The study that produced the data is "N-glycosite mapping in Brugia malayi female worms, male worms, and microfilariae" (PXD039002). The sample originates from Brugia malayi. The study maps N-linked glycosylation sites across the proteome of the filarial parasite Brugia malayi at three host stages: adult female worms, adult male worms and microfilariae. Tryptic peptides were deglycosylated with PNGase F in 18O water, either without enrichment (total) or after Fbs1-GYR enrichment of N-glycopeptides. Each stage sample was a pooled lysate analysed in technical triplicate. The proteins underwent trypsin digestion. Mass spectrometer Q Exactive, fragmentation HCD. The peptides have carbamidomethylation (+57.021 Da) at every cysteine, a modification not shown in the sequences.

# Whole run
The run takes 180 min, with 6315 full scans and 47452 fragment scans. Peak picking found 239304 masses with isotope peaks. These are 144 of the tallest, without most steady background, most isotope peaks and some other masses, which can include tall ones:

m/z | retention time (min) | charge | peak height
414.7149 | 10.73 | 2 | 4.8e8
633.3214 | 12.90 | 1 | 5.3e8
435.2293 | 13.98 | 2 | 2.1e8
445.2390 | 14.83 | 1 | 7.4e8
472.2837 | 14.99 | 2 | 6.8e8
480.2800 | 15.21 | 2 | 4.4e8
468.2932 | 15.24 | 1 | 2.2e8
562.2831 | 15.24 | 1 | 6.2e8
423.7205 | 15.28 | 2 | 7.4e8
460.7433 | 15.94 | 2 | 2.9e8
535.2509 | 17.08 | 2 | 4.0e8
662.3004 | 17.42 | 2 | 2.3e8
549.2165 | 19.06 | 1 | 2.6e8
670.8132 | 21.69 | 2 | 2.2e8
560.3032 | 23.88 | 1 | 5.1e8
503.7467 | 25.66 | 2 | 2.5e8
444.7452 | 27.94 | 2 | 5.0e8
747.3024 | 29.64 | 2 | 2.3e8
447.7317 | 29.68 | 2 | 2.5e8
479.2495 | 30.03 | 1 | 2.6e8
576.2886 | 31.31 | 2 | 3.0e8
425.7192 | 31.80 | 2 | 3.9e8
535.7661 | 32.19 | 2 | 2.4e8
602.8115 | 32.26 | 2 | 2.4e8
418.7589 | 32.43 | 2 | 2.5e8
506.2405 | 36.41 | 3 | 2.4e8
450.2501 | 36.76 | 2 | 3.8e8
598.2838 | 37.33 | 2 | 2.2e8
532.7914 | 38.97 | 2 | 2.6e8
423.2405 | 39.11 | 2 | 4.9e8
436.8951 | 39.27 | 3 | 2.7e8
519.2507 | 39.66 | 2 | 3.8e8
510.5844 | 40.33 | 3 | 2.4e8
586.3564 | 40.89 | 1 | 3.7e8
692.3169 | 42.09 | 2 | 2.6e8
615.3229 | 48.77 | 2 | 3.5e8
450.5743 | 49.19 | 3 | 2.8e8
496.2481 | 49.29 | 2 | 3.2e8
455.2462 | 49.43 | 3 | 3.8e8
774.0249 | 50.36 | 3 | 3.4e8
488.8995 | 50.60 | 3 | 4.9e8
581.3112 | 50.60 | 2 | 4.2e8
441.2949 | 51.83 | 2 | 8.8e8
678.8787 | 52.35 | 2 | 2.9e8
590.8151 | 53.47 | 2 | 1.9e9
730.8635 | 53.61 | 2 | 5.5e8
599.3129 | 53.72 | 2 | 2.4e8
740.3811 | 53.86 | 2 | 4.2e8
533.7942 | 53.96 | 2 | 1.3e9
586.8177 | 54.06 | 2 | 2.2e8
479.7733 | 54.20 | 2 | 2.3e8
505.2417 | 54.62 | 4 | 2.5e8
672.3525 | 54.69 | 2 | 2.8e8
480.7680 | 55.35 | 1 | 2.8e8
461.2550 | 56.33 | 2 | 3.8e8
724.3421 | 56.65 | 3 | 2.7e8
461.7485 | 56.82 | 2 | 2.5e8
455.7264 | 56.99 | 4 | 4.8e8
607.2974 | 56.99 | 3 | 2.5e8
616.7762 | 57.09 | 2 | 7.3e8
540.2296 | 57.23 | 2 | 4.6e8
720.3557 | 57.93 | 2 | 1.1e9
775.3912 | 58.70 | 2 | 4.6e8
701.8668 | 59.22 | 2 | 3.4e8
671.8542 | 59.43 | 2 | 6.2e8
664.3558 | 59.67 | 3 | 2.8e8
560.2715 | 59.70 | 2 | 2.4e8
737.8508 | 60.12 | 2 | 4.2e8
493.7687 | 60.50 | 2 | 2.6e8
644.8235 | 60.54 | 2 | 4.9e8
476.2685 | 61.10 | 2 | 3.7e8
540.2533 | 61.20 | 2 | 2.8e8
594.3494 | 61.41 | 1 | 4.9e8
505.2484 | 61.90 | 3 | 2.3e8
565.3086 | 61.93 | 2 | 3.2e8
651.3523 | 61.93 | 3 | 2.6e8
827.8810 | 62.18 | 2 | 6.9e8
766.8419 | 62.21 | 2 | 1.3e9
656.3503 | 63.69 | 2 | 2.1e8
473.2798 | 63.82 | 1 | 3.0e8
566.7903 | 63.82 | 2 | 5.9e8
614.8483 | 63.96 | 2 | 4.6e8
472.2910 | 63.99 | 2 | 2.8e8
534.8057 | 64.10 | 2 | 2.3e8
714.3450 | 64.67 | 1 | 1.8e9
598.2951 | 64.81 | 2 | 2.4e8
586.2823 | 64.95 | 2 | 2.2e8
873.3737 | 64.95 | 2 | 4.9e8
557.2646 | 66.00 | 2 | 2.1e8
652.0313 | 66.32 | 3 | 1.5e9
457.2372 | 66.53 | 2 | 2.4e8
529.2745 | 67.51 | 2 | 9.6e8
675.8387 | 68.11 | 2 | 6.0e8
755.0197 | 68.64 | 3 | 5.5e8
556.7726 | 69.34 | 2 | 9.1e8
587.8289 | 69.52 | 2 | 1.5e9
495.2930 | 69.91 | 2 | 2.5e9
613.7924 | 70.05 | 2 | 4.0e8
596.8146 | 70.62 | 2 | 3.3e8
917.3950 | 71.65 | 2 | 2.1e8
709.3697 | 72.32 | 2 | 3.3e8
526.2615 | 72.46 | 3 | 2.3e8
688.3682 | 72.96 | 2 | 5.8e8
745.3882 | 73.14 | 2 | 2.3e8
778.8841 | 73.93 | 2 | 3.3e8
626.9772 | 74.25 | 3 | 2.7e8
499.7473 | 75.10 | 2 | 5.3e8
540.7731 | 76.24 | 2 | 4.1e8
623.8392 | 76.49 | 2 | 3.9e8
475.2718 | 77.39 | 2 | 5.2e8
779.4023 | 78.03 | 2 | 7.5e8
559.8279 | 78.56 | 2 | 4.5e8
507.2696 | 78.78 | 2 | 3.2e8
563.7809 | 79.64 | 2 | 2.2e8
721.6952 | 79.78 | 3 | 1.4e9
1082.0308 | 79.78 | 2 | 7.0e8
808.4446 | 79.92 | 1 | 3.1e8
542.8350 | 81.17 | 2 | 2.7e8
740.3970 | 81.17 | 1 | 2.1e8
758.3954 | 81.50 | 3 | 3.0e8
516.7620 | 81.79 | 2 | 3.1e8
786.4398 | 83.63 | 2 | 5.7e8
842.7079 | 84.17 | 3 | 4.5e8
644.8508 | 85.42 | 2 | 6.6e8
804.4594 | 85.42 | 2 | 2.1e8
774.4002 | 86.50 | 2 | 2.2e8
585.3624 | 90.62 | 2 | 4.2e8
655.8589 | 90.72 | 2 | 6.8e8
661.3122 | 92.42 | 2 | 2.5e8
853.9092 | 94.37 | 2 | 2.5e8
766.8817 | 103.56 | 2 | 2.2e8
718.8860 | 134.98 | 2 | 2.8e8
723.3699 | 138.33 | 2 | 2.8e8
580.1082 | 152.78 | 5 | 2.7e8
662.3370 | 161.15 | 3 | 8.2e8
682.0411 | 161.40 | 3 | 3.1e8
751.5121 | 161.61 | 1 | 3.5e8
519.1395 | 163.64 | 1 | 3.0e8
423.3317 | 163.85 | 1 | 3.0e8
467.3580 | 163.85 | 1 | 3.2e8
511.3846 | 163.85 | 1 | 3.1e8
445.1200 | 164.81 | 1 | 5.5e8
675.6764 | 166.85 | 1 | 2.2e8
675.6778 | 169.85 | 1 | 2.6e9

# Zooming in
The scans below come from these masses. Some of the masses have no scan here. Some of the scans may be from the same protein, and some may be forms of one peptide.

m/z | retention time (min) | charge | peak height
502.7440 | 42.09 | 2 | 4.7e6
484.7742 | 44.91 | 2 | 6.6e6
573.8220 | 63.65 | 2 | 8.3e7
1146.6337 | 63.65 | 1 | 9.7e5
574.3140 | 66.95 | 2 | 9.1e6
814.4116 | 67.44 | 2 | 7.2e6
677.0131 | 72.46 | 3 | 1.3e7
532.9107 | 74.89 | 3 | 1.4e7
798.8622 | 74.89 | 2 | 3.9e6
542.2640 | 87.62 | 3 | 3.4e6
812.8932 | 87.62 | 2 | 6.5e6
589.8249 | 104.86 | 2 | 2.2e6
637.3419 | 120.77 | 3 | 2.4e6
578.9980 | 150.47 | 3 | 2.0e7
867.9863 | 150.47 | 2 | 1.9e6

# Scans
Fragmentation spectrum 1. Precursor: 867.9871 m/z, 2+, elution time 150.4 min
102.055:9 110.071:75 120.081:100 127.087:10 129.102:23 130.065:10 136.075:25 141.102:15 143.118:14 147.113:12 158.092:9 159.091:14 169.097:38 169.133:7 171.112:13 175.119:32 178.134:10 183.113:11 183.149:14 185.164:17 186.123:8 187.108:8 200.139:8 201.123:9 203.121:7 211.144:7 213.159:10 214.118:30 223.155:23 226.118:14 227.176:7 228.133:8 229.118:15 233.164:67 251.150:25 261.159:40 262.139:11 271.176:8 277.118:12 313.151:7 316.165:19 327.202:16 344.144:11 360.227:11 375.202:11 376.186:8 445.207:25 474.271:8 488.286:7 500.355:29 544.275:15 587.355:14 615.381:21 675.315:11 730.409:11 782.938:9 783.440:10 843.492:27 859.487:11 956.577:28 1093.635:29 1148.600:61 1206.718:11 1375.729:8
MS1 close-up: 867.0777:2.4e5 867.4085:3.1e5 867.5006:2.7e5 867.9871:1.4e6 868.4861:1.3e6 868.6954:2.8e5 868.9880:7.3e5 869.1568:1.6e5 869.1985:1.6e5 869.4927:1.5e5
Peptide call: VASN(deam)GVIHIIDDVILR [0.95]
Fragment matches:
102.055 9 unassigned
110.071 75 imm H
120.081 100 unassigned
127.087 10 unassigned
129.102 23 unassigned
130.065 10 unassigned
136.075 25 unassigned
141.102 15 unassigned
143.118 14 a2
147.113 12 unassigned
158.092 9 y1-NH3
159.091 14 unassigned
169.097 38 unassigned
169.133 7 unassigned
171.112 13 b2
175.119 32 y1
178.134 10 unassigned
183.113 11 unassigned
183.149 14 unassigned
185.164 17 unassigned
186.123 8 unassigned
187.108 8 unassigned
200.139 8 unassigned
201.123 9 unassigned
203.121 7 unassigned
211.144 7 unassigned
213.159 10 unassigned
214.118 30 unassigned
223.155 23 unassigned
226.118 14 unassigned
227.176 7 unassigned
228.133 8 unassigned
229.118 15 unassigned
233.164 67 unassigned
251.150 25 unassigned
261.159 40 unassigned
262.139 11 unassigned
271.176 8 y2-NH3
277.118 12 unassigned
313.151 7 unassigned
316.165 19 unassigned
327.202 16 unassigned
344.144 11 int IDD
360.227 11 unassigned
375.202 11 unassigned
376.186 8 unassigned
445.207 25 unassigned
474.271 8 unassigned
488.286 7 unassigned
500.355 29 y4
544.275 15 unassigned
587.355 14 unassigned
615.381 21 y5
675.315 11 unassigned
730.409 11 y6
782.938 9 y14²⁺
783.440 10 y14²⁺ 13C
843.492 27 y7
859.487 11 unassigned
956.577 28 y8
1093.635 29 y9
1148.600 61 unassigned
1206.718 11 y10
1375.729 8 unassigned

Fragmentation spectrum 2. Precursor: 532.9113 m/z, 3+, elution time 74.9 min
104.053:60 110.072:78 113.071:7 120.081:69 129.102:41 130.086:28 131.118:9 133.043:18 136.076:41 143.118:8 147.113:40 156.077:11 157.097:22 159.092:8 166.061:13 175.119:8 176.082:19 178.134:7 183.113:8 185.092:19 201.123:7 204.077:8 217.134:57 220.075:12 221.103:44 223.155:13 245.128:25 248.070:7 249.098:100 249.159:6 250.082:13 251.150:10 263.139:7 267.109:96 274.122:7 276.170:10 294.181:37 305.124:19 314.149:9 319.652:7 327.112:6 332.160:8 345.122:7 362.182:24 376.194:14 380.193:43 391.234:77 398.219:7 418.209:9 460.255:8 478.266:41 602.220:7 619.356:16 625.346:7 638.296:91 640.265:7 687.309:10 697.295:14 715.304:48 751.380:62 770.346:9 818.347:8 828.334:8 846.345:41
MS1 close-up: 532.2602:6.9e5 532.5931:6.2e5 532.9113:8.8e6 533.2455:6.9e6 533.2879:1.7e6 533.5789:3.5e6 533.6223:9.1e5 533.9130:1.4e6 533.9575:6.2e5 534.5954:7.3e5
Peptide call: EHIYDGMLCSPFK [0.99]
Fragment matches:
104.053 60 imm M
110.072 78 imm H
113.071 7 unassigned
120.081 69 imm F
129.102 41 y1-H2O
130.086 28 y1-NH3
131.118 9 unassigned
133.043 18 imm C(cam)
136.076 41 imm Y
143.118 8 unassigned
147.113 40 y1
156.077 11 unassigned
157.097 22 int SP-CO
159.092 8 unassigned
166.061 13 unassigned
175.119 8 unassigned
176.082 19 unassigned
178.134 7 unassigned
183.113 8 unassigned
185.092 19 int SP
201.123 7 unassigned
204.077 8 unassigned
217.134 57 int PF-CO
220.075 12 int CS-CO
221.103 44 unassigned
223.155 13 int HI-CO
245.128 25 int PF
248.070 7 int CS
249.098 100 b2-H2O
249.159 6 unassigned
250.082 13 unassigned
251.150 10 int HI
263.139 7 unassigned
267.109 96 b2
274.122 7 int LC
276.170 10 y2-H2O
294.181 37 y2
305.124 19 unassigned
314.149 9 int SPF-H2O
319.652 7 y5²⁺
327.112 6 int CSP-H2O
332.160 8 int SPF
345.122 7 int CSP
362.182 24 b3-H2O
376.194 14 y6²⁺
380.193 43 b3
391.234 77 y3
398.219 7 unassigned
418.209 9 unassigned
460.255 8 y4-H2O
478.266 41 y4
602.220 7 unassigned
619.356 16 unassigned
625.346 7 unassigned
638.296 91 y5
640.265 7 unassigned
687.309 10 a6
697.295 14 b6-H2O
715.304 48 b6
751.380 62 y6
770.346 9 unassigned
818.347 8 a7
828.334 8 b7-H2O
846.345 41 b7

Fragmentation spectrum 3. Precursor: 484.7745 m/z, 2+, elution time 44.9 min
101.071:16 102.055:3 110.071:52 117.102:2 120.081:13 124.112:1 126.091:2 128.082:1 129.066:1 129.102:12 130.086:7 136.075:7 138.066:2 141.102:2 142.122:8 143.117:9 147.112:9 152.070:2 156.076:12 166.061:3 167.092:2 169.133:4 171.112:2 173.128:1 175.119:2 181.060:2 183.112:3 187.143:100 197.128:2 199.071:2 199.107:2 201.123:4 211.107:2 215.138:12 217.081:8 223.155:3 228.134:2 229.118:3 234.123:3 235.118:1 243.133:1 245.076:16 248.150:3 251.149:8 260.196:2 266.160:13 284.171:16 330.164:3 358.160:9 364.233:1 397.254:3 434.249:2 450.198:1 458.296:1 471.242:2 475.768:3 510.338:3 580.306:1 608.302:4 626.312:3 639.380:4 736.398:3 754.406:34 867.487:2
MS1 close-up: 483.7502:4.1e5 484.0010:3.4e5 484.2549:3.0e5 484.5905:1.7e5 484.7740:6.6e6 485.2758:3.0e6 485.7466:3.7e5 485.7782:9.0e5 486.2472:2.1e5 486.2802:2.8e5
Peptide call: TLDELLHK [0.99]
Fragment matches:
101.071 16 unassigned
102.055 3 imm E
110.071 52 imm H
117.102 2 unassigned
120.081 13 unassigned
124.112 1 unassigned
126.091 2 unassigned
128.082 1 unassigned
129.066 1 unassigned
129.102 12 y1-H2O
130.086 7 y1-NH3
136.075 7 unassigned
138.066 2 unassigned
141.102 2 unassigned
142.122 8 unassigned
143.117 9 unassigned
147.112 9 y1
152.070 2 unassigned
156.076 12 unassigned
166.061 3 unassigned
167.092 2 unassigned
169.133 4 unassigned
171.112 2 unassigned
173.128 1 unassigned
175.119 2 unassigned
181.060 2 unassigned
183.112 3 unassigned
187.143 100 a2
197.128 2 b2-H2O
199.071 2 unassigned
199.107 2 unassigned
201.123 4 int LD-CO
211.107 2 unassigned
215.138 12 b2
217.081 8 int DE-CO
223.155 3 int LH-CO
228.134 2 unassigned
229.118 3 int LD
234.123 3 unassigned
235.118 1 unassigned
243.133 1 int EL
245.076 16 int DE
248.150 3 unassigned
251.149 8 int LH
260.196 2 unassigned
266.160 13 y2-H2O
284.171 16 y2
330.164 3 b3
358.160 9 int LDE
364.233 1 int LLH
397.254 3 y3
434.249 2 y7²⁺
450.198 1 unassigned
458.296 1 unassigned
471.242 2 int LDEL
475.768 3 precursor-H2O²⁺
510.338 3 y4
580.306 1 unassigned
608.302 4 unassigned
626.312 3 unassigned
639.380 4 y5
736.398 3 y6-H2O
754.406 34 y6
867.487 2 y7

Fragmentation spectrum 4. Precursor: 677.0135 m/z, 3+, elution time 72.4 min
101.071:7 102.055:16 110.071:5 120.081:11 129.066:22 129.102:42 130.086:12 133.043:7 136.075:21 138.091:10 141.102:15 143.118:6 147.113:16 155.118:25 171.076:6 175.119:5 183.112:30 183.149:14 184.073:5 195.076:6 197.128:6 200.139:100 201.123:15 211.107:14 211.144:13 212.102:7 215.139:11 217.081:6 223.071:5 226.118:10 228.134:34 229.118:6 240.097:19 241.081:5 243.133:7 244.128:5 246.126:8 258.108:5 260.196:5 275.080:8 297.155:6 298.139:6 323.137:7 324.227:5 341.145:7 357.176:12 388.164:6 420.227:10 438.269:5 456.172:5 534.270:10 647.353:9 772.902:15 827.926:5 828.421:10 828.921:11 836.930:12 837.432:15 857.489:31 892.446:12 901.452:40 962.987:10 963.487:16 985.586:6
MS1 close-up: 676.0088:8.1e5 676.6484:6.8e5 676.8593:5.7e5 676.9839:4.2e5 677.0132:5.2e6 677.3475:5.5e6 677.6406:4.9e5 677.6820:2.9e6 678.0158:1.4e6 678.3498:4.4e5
Peptide call: NLEQTDLDDKPLLNCIK [0.99]
Fragment matches:
101.071 7 imm Q
102.055 16 imm E
110.071 5 unassigned
120.081 11 unassigned
129.066 22 unassigned
129.102 42 y1-H2O
130.086 12 y1-NH3
133.043 7 imm C(cam)
136.075 21 unassigned
138.091 10 unassigned
141.102 15 unassigned
143.118 6 unassigned
147.113 16 y1
155.118 25 unassigned
171.076 6 unassigned
175.119 5 unassigned
183.112 30 unassigned
183.149 14 int PL-CO
184.073 5 unassigned
195.076 6 unassigned
197.128 6 unassigned
200.139 100 a2
201.123 15 int DL-CO
211.107 14 b2-NH3
211.144 13 int PL
212.102 7 unassigned
215.139 11 int LE-CO
217.081 6 int TD
223.071 5 unassigned
226.118 10 unassigned
228.134 34 b2
229.118 6 int DL
240.097 19 int EQ-H2O
241.081 5 unassigned
243.133 7 int LE
244.128 5 int DK
246.126 8 unassigned
258.108 5 int EQ
260.196 5 y2
275.080 8 int NC
297.155 6 unassigned
298.139 6 unassigned
323.137 7 unassigned
324.227 5 int PLL
341.145 7 unassigned
357.176 12 b3
388.164 6 int LNC
420.227 10 y3
438.269 5 int PLLN
456.172 5 unassigned
534.270 10 y4
647.353 9 y5
772.902 15 y13²⁺
827.926 5 y14-H2O²⁺
828.421 10 y14-NH3²⁺
828.921 11 y14-NH3²⁺ 13C
836.930 12 y14²⁺
837.432 15 y14²⁺ 13C
857.489 31 y7
892.446 12 y15-H2O²⁺
901.452 40 y15²⁺
962.987 10 unassigned
963.487 16 unassigned
985.586 6 y8

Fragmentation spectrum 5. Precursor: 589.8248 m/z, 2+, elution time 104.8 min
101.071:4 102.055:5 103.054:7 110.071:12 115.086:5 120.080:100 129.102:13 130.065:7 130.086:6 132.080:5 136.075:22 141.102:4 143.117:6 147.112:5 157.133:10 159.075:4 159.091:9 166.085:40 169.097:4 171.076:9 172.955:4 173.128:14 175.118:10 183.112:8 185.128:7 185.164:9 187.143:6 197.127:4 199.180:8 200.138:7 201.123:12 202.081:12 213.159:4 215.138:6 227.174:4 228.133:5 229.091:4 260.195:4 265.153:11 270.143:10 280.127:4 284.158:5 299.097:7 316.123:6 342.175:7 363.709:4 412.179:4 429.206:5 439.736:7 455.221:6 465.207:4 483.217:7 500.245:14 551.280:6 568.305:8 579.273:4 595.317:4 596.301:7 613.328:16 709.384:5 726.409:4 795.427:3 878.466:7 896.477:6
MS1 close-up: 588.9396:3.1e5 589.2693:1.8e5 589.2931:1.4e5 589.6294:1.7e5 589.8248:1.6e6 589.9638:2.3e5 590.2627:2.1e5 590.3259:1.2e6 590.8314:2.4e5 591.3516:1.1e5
Peptide call: LASNNLISTVF [0.99]
Fragment matches:
101.071 4 unassigned
102.055 5 unassigned
103.054 7 unassigned
110.071 12 unassigned
115.086 5 unassigned
120.080 100 imm F
129.102 13 unassigned
130.065 7 unassigned
130.086 6 unassigned
132.080 5 unassigned
136.075 22 unassigned
141.102 4 unassigned
143.117 6 unassigned
147.112 5 unassigned
157.133 10 a2
159.075 4 int AS
159.091 9 unassigned
166.085 40 y1
169.097 4 unassigned
171.076 9 unassigned
172.955 4 unassigned
173.128 14 int IS-CO
175.118 10 unassigned
183.112 8 int IS-H2O
185.128 7 b2
185.164 9 unassigned
187.143 6 unassigned
197.127 4 unassigned
199.180 8 int LI-CO
200.138 7 int NL-CO
201.123 12 int IS
202.081 12 int SN
213.159 4 unassigned
215.138 6 unassigned
227.174 4 int LI
228.133 5 int NL
229.091 4 int NN
260.195 4 unassigned
265.153 11 y2
270.143 10 unassigned
280.127 4 unassigned
284.158 5 unassigned
299.097 7 unassigned
316.123 6 int SNN
342.175 7 int NNL
363.709 4 unassigned
412.179 4 unassigned
429.206 5 int SNNL
439.736 7 unassigned
455.221 6 unassigned
465.207 4 unassigned
483.217 7 b5-NH3
500.245 14 b5
551.280 6 unassigned
568.305 8 unassigned
579.273 4 unassigned
595.317 4 b6-H2O
596.301 7 b6-NH3
613.328 16 b6
709.384 5 b7-NH3
726.409 4 b7
795.427 3 b8-H2O
878.466 7 unassigned
896.477 6 b9-H2O

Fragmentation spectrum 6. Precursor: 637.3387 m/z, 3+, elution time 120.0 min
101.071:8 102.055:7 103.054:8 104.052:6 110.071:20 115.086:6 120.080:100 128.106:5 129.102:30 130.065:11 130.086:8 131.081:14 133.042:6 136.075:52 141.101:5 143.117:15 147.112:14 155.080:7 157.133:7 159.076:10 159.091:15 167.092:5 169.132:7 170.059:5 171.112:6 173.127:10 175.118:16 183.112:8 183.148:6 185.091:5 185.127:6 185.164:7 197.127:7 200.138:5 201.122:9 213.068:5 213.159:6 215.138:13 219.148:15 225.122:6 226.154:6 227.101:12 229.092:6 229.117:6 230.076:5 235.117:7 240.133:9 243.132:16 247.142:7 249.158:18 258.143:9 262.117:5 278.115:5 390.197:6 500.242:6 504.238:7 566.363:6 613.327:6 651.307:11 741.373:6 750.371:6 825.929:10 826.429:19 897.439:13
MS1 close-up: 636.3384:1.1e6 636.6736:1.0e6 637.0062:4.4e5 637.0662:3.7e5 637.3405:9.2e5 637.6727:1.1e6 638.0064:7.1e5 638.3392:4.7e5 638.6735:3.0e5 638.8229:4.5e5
Against scan 5, the neutral mass is about 731.36 Da heavier. Shared peaks include that scan's b2, b5 and b6. Shifted by that mass: scan 5's y1 to 897.439 (y7 here).
Peptide call: LASNNLISTVFVFNNEK [0.99]
Fragment matches:
101.071 8 unassigned
102.055 7 imm E
103.054 8 unassigned
104.052 6 unassigned
110.071 20 unassigned
115.086 6 unassigned
120.080 100 imm F
128.106 5 unassigned
129.102 30 y1-H2O
130.065 11 unassigned
130.086 8 y1-NH3
131.081 14 unassigned
133.042 6 unassigned
136.075 52 unassigned
141.101 5 unassigned
143.117 15 unassigned
147.112 14 y1
155.080 7 unassigned
157.133 7 a2
159.076 10 unassigned
159.091 15 unassigned
167.092 5 unassigned
169.132 7 unassigned
170.059 5 unassigned
171.112 6 unassigned
173.127 10 unassigned
175.118 16 unassigned
183.112 8 unassigned
183.148 6 unassigned
185.091 5 unassigned
185.127 6 b2
185.164 7 unassigned
197.127 7 unassigned
200.138 5 unassigned
201.122 9 unassigned
213.068 5 unassigned
213.159 6 unassigned
215.138 13 unassigned
219.148 15 unassigned
225.122 6 unassigned
226.154 6 unassigned
227.101 12 unassigned
229.092 6 unassigned
229.117 6 unassigned
230.076 5 unassigned
235.117 7 unassigned
240.133 9 unassigned
243.132 16 unassigned
247.142 7 unassigned
249.158 18 unassigned
258.143 9 y2-H2O
262.117 5 unassigned
278.115 5 unassigned
390.197 6 y3
500.242 6 b5
504.238 7 y4
566.363 6 unassigned
613.327 6 b6
651.307 11 y5
741.373 6 unassigned
750.371 6 y6
825.929 10 unassigned
826.429 19 unassigned
897.439 13 y7

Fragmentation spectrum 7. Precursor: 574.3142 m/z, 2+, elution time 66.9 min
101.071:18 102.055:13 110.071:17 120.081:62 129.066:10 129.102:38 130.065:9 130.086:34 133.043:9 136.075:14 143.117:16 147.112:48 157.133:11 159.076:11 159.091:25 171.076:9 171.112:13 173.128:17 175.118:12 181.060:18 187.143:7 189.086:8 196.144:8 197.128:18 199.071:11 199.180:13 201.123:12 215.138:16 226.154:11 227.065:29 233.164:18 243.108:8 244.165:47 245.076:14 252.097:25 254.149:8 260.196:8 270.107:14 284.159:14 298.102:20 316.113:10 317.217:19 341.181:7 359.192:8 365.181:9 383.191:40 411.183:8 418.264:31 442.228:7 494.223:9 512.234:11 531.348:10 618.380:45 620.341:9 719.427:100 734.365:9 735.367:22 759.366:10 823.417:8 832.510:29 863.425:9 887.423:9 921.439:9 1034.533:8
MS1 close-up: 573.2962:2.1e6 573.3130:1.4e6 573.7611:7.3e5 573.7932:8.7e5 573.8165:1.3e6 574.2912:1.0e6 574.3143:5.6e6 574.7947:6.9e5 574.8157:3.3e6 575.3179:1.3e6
Peptide call: EN(deam)AITSITGIK [0.98]
Fragment matches:
101.071 18 unassigned
102.055 13 a1
110.071 17 unassigned
120.081 62 unassigned
129.066 10 unassigned
129.102 38 y1-H2O
130.065 9 unassigned
130.086 34 y1-NH3
133.043 9 unassigned
136.075 14 unassigned
143.117 16 unassigned
147.112 48 y1
157.133 11 unassigned
159.076 11 unassigned
159.091 25 unassigned
171.076 9 unassigned
171.112 13 unassigned
173.128 17 unassigned
175.118 12 unassigned
181.060 18 unassigned
187.143 7 unassigned
189.086 8 unassigned
196.144 8 unassigned
197.128 18 unassigned
199.071 11 unassigned
199.180 13 unassigned
201.123 12 unassigned
215.138 16 unassigned
226.154 11 unassigned
227.065 29 b2-H2O
233.164 18 unassigned
243.108 8 unassigned
244.165 47 unassigned
245.076 14 b2
252.097 25 unassigned
254.149 8 unassigned
260.196 8 y2
270.107 14 unassigned
284.159 14 unassigned
298.102 20 b3-H2O
316.113 10 b3
317.217 19 y3
341.181 7 unassigned
359.192 8 int SITG
365.181 9 unassigned
383.191 40 unassigned
411.183 8 b4-H2O
418.264 31 y4
442.228 7 unassigned
494.223 9 unassigned
512.234 11 b5-H2O
531.348 10 y5
618.380 45 y6
620.341 9 unassigned
719.427 100 y7
734.365 9 unassigned
735.367 22 unassigned
759.366 10 unassigned
823.417 8 unassigned
832.510 29 y8
863.425 9 unassigned
887.423 9 unassigned
921.439 9 unassigned
1034.533 8 unassigned

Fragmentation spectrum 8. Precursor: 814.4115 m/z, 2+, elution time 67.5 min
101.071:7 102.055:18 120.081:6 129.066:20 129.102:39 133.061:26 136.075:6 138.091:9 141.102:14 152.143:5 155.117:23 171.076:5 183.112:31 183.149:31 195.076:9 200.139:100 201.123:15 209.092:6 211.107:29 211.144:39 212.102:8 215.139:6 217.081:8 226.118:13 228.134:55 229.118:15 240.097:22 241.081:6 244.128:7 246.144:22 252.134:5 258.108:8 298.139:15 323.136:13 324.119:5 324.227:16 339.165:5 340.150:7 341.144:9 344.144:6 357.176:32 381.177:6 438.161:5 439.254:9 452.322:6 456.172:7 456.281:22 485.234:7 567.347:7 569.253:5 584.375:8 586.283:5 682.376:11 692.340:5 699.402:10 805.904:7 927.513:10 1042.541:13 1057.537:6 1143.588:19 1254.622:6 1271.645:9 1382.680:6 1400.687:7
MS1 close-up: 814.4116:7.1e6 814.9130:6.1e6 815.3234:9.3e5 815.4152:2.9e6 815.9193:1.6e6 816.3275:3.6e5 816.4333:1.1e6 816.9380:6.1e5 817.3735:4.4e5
Compared with scan 4, this peptide measures about 401.21 Da lighter. Recurring here: scan 4's b2 and b3. Shifted by that mass: that scan's y4 to 133.061 (y1 here), y5 to 246.144 (y2 here), y7 to 456.281 (y4 here), y8 to 584.375 (y5 here).
Peptide call: NLEQTDLDDKPLLN [0.99]
Fragment matches:
101.071 7 imm Q
102.055 18 imm E
120.081 6 unassigned
129.066 20 unassigned
129.102 39 unassigned
133.061 26 y1
136.075 6 unassigned
138.091 9 unassigned
141.102 14 unassigned
152.143 5 unassigned
155.117 23 unassigned
171.076 5 unassigned
183.112 31 unassigned
183.149 31 int PL-CO
195.076 9 unassigned
200.139 100 a2
201.123 15 unassigned
209.092 6 unassigned
211.107 29 b2-NH3
211.144 39 int PL
212.102 8 unassigned
215.139 6 unassigned
217.081 8 int TD
226.118 13 unassigned
228.134 55 b2
229.118 15 y2-NH3
240.097 22 int EQ-H2O
241.081 6 unassigned
244.128 7 int DK
246.144 22 y2
252.134 5 unassigned
258.108 8 int EQ
298.139 15 unassigned
323.136 13 unassigned
324.119 5 unassigned
324.227 16 int PLL
339.165 5 b3-H2O
340.150 7 b3-NH3
341.144 9 unassigned
344.144 6 int DLD
357.176 32 b3
381.177 6 unassigned
438.161 5 unassigned
439.254 9 y4-NH3
452.322 6 int KPLL
456.172 7 unassigned
456.281 22 y4
485.234 7 b4
567.347 7 y5-NH3
569.253 5 b5-NH3
584.375 8 y5
586.283 5 b5
682.376 11 y6-NH3
692.340 5 y12-NH3²⁺
699.402 10 y6
805.904 7 precursor-NH3²⁺
927.513 10 y8
1042.541 13 y9
1057.537 6 unassigned
1143.588 19 y10
1254.622 6 y11-NH3
1271.645 9 y11
1382.680 6 b12
1400.687 7 y12

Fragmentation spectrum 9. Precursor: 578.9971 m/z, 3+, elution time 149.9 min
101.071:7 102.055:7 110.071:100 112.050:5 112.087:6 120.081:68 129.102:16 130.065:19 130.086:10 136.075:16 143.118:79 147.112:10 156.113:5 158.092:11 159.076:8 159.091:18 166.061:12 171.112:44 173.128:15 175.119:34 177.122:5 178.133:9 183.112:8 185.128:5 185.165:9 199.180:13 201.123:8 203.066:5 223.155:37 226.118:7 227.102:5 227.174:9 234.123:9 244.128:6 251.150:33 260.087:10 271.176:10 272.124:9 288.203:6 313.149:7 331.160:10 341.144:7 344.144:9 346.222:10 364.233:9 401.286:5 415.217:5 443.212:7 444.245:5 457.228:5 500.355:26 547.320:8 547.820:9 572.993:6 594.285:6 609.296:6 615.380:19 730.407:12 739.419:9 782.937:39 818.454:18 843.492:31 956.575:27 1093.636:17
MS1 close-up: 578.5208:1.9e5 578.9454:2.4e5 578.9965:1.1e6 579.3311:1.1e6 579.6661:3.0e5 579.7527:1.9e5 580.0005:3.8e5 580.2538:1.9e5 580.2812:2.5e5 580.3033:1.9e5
Same neutral mass as scan 1, in a different charge state and at about the same time. Shared peaks include scan 1's y1, y4, y5, y6, y7, y8, y9 and y14²⁺.
Peptide call: VASN(deam)GVIHIIDDVILR [0.95]
Fragment matches:
101.071 7 unassigned
102.055 7 unassigned
110.071 100 imm H
112.050 5 unassigned
112.087 6 imm R-NH3
120.081 68 unassigned
129.102 16 unassigned
130.065 19 unassigned
130.086 10 unassigned
136.075 16 unassigned
143.118 79 a2
147.112 10 unassigned
156.113 5 unassigned
158.092 11 y1-NH3
159.076 8 int AS
159.091 18 unassigned
166.061 12 unassigned
171.112 44 b2
173.128 15 unassigned
175.119 34 y1
177.122 5 unassigned
178.133 9 unassigned
183.112 8 unassigned
185.128 5 unassigned
185.165 9 unassigned
199.180 13 int II-CO
201.123 8 unassigned
203.066 5 int SN(deam)
223.155 37 int IH-CO
226.118 7 unassigned
227.102 5 unassigned
227.174 9 int II
234.123 9 unassigned
244.128 6 unassigned
251.150 33 int IH
260.087 10 int SN(deam)G
271.176 10 y2-NH3
272.124 9 int N(deam)GV
288.203 6 y2
313.149 7 unassigned
331.160 10 unassigned
341.144 7 unassigned
344.144 9 int IDD
346.222 10 unassigned
364.233 9 int IHI
401.286 5 y3
415.217 5 unassigned
443.212 7 int IDDV
444.245 5 unassigned
457.228 5 int IIDD
500.355 26 y4
547.320 8 y9²⁺
547.820 9 y9²⁺ 13C
572.993 6 precursor-H2O³⁺
594.285 6 unassigned
609.296 6 unassigned
615.380 19 y5
730.407 12 y6
739.419 9 y13²⁺
782.937 39 y14²⁺
818.454 18 y15²⁺
843.492 31 y7
956.575 27 y8
1093.636 17 y9

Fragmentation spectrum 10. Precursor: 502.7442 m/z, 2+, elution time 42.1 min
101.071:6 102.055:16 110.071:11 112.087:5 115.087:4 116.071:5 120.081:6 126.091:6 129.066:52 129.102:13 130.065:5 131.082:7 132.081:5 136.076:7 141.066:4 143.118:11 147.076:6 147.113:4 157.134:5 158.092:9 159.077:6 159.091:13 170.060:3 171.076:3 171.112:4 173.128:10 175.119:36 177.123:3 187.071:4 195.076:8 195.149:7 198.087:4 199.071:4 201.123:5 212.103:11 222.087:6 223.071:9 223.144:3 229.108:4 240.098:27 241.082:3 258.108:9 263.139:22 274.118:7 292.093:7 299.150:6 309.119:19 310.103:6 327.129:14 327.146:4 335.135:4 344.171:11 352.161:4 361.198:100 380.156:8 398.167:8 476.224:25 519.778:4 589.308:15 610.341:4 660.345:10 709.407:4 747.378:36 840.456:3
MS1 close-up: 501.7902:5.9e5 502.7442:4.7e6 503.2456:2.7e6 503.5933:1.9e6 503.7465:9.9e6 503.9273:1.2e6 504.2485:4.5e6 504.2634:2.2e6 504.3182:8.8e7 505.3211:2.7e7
Peptide call: EQSAIDWR [0.99]
Fragment matches:
101.071 6 imm Q
102.055 16 a1
110.071 11 unassigned
112.087 5 imm R-NH3
115.087 4 unassigned
116.071 5 unassigned
120.081 6 unassigned
126.091 6 unassigned
129.066 52 unassigned
129.102 13 unassigned
130.065 5 unassigned
131.082 7 int SA-CO
132.081 5 unassigned
136.076 7 unassigned
141.066 4 int SA-H2O
143.118 11 unassigned
147.076 6 unassigned
147.113 4 unassigned
157.134 5 unassigned
158.092 9 y1-NH3
159.077 6 int SA
159.091 13 imm W
170.060 3 unassigned
171.076 3 unassigned
171.112 4 unassigned
173.128 10 unassigned
175.119 36 y1
177.123 3 unassigned
187.071 4 unassigned
195.076 8 unassigned
195.149 7 unassigned
198.087 4 unassigned
199.071 4 unassigned
201.123 5 unassigned
212.103 11 unassigned
222.087 6 unassigned
223.071 9 unassigned
223.144 3 unassigned
229.108 4 unassigned
240.098 27 b2-H2O
241.082 3 b2-NH3
258.108 9 b2
263.139 22 unassigned
274.118 7 unassigned
292.093 7 unassigned
299.150 6 unassigned
309.119 19 unassigned
310.103 6 unassigned
327.129 14 b3-H2O
327.146 4 unassigned
335.135 4 unassigned
344.171 11 y2-NH3
352.161 4 unassigned
361.198 100 y2
380.156 8 unassigned
398.167 8 b4-H2O
476.224 25 y3
519.778 4 unassigned
589.308 15 y4
610.341 4 unassigned
660.345 10 y5
709.407 4 unassigned
747.378 36 y6
840.456 3 unassigned

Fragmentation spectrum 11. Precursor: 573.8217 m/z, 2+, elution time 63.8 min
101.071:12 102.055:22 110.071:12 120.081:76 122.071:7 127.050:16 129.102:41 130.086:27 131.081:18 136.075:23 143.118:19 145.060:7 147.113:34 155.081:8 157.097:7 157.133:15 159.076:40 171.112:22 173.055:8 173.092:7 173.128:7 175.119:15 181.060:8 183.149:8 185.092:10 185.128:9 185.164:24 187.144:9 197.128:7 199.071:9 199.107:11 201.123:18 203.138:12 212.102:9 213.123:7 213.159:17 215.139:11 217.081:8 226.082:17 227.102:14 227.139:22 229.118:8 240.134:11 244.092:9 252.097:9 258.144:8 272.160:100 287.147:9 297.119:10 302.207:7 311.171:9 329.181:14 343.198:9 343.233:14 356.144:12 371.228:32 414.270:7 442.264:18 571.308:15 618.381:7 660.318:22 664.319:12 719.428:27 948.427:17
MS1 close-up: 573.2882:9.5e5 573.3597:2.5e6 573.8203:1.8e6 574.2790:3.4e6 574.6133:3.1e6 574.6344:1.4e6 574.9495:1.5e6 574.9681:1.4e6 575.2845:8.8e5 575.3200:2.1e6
Against scan 7, the neutral mass is about 0.99 Da lighter. Recurring here: scan 7's y1, y6 and y7. Moved by the same mass: scan 7's b2 to 244.092.
Peptide call: ENAITSITGIK [0.90]
Fragment matches:
101.071 12 unassigned
102.055 22 a1
110.071 12 unassigned
120.081 76 unassigned
122.071 7 unassigned
127.050 16 unassigned
129.102 41 y1-H2O
130.086 27 y1-NH3
131.081 18 unassigned
136.075 23 unassigned
143.118 19 unassigned
145.060 7 unassigned
147.113 34 y1
155.081 8 unassigned
157.097 7 unassigned
157.133 15 unassigned
159.076 40 unassigned
171.112 22 unassigned
173.055 8 unassigned
173.092 7 unassigned
173.128 7 unassigned
175.119 15 unassigned
181.060 8 unassigned
183.149 8 unassigned
185.092 10 unassigned
185.128 9 unassigned
185.164 24 unassigned
187.144 9 unassigned
197.128 7 unassigned
199.071 9 unassigned
199.107 11 unassigned
201.123 18 unassigned
203.138 12 unassigned
212.102 9 unassigned
213.123 7 unassigned
213.159 17 unassigned
215.139 11 unassigned
217.081 8 unassigned
226.082 17 b2-H2O
227.102 14 unassigned
227.139 22 unassigned
229.118 8 unassigned
240.134 11 unassigned
244.092 9 b2
252.097 9 unassigned
258.144 8 unassigned
272.160 100 unassigned
287.147 9 unassigned
297.119 10 b3-H2O
302.207 7 unassigned
311.171 9 unassigned
329.181 14 unassigned
343.198 9 unassigned
343.233 14 unassigned
356.144 12 unassigned
371.228 32 unassigned
414.270 7 unassigned
442.264 18 unassigned
571.308 15 unassigned
618.381 7 y6
660.318 22 unassigned
664.319 12 unassigned
719.428 27 y7
948.427 17 unassigned

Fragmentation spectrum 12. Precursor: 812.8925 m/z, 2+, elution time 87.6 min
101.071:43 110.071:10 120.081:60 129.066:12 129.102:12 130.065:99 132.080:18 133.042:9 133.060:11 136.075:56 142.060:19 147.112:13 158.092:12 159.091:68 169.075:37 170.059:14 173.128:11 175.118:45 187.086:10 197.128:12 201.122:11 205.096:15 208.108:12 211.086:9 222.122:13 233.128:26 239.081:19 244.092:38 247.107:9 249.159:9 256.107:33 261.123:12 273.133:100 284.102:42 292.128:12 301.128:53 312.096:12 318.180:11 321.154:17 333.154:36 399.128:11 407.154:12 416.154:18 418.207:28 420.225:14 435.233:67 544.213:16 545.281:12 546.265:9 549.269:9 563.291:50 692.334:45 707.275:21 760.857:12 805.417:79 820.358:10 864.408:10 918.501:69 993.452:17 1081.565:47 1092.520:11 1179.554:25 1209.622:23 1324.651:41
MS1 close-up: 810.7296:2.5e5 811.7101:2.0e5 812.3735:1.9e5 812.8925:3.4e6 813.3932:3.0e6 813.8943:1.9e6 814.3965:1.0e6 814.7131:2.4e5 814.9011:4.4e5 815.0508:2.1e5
Peptide call: NWDQYILEQPYR [0.99]
Fragment matches:
101.071 43 imm Q
110.071 10 unassigned
120.081 60 unassigned
129.066 12 unassigned
129.102 12 unassigned
130.065 99 unassigned
132.080 18 unassigned
133.042 9 unassigned
133.060 11 unassigned
136.075 56 imm Y
142.060 19 unassigned
147.112 13 unassigned
158.092 12 y1-NH3
159.091 68 imm W
169.075 37 unassigned
170.059 14 unassigned
173.128 11 unassigned
175.118 45 y1
187.086 10 unassigned
197.128 12 unassigned
201.122 11 unassigned
205.096 15 unassigned
208.108 12 unassigned
211.086 9 unassigned
222.122 13 unassigned
233.128 26 int PY-CO
239.081 19 unassigned
244.092 38 int DQ
247.107 9 unassigned
249.159 9 unassigned
256.107 33 unassigned
261.123 12 int PY
273.133 100 a2
284.102 42 b2-NH3
292.128 12 int QY
301.128 53 b2
312.096 12 unassigned
318.180 11 unassigned
321.154 17 y2-NH3
333.154 36 unassigned
399.128 11 b3-NH3
407.154 12 int DQY
416.154 18 b3
418.207 28 y3-NH3
420.225 14 unassigned
435.233 67 y3
544.213 16 b4
545.281 12 y4-H2O
546.265 9 y4-NH3
549.269 9 unassigned
563.291 50 y4
692.334 45 y5
707.275 21 b5
760.857 12 unassigned
805.417 79 y6
820.358 10 b6
864.408 10 unassigned
918.501 69 y7
993.452 17 unassigned
1081.565 47 y8
1092.520 11 unassigned
1179.554 25 unassigned
1209.622 23 y9
1324.651 41 y10

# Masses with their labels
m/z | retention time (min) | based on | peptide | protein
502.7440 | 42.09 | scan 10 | EQSAIDWR | Bm10339 (A0A0J9XX87)
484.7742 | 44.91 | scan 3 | TLDELLHK | Bm10339 (A0A0J9XX87)
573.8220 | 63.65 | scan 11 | ENAITSITGIK | Bm10339 (A0A0J9XX87)
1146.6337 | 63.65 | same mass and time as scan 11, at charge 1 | ENAITSITGIK | Bm10339 (A0A0J9XX87)
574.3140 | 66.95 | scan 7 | EN(deam)AITSITGIK | Bm10339 (A0A0J9XX87)
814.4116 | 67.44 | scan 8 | NLEQTDLDDKPLLN | Bm10339 (A0A0J9XX87)
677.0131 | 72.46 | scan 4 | NLEQTDLDDKPLLNCIK | Bm10339 (A0A0J9XX87)
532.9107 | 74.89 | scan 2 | EHIYDGMLCSPFK | Bm10339 (A0A0J9XX87)
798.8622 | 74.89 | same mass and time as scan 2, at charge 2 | EHIYDGMLCSPFK | Bm10339 (A0A0J9XX87)
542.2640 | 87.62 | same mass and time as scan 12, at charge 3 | NWDQYILEQPYR | Bm10339 (A0A0J9XX87)
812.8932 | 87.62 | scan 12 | NWDQYILEQPYR | Bm10339 (A0A0J9XX87)
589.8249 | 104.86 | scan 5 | LASNNLISTVF | Bm10339 (A0A0J9XX87)
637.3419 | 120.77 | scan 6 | LASNNLISTVFVFNNEK | Bm10339 (A0A0J9XX87)
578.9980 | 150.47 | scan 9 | VASN(deam)GVIHIIDDVILR | Bm10339 (A0A0J9XX87)
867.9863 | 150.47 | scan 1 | VASN(deam)GVIHIIDDVILR | Bm10339 (A0A0J9XX87)

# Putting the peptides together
- Scans 1, 2, 3, 4, 5, 6, 7, 8, 9, 10, 11 and 12: 10 peptides of Bm10339 (Bm10339, A0A0J9XX87). These scans cover residues 165-172, 207-218, 242-258, 311-327, 342-365 and 393-416 of its 1043 residues.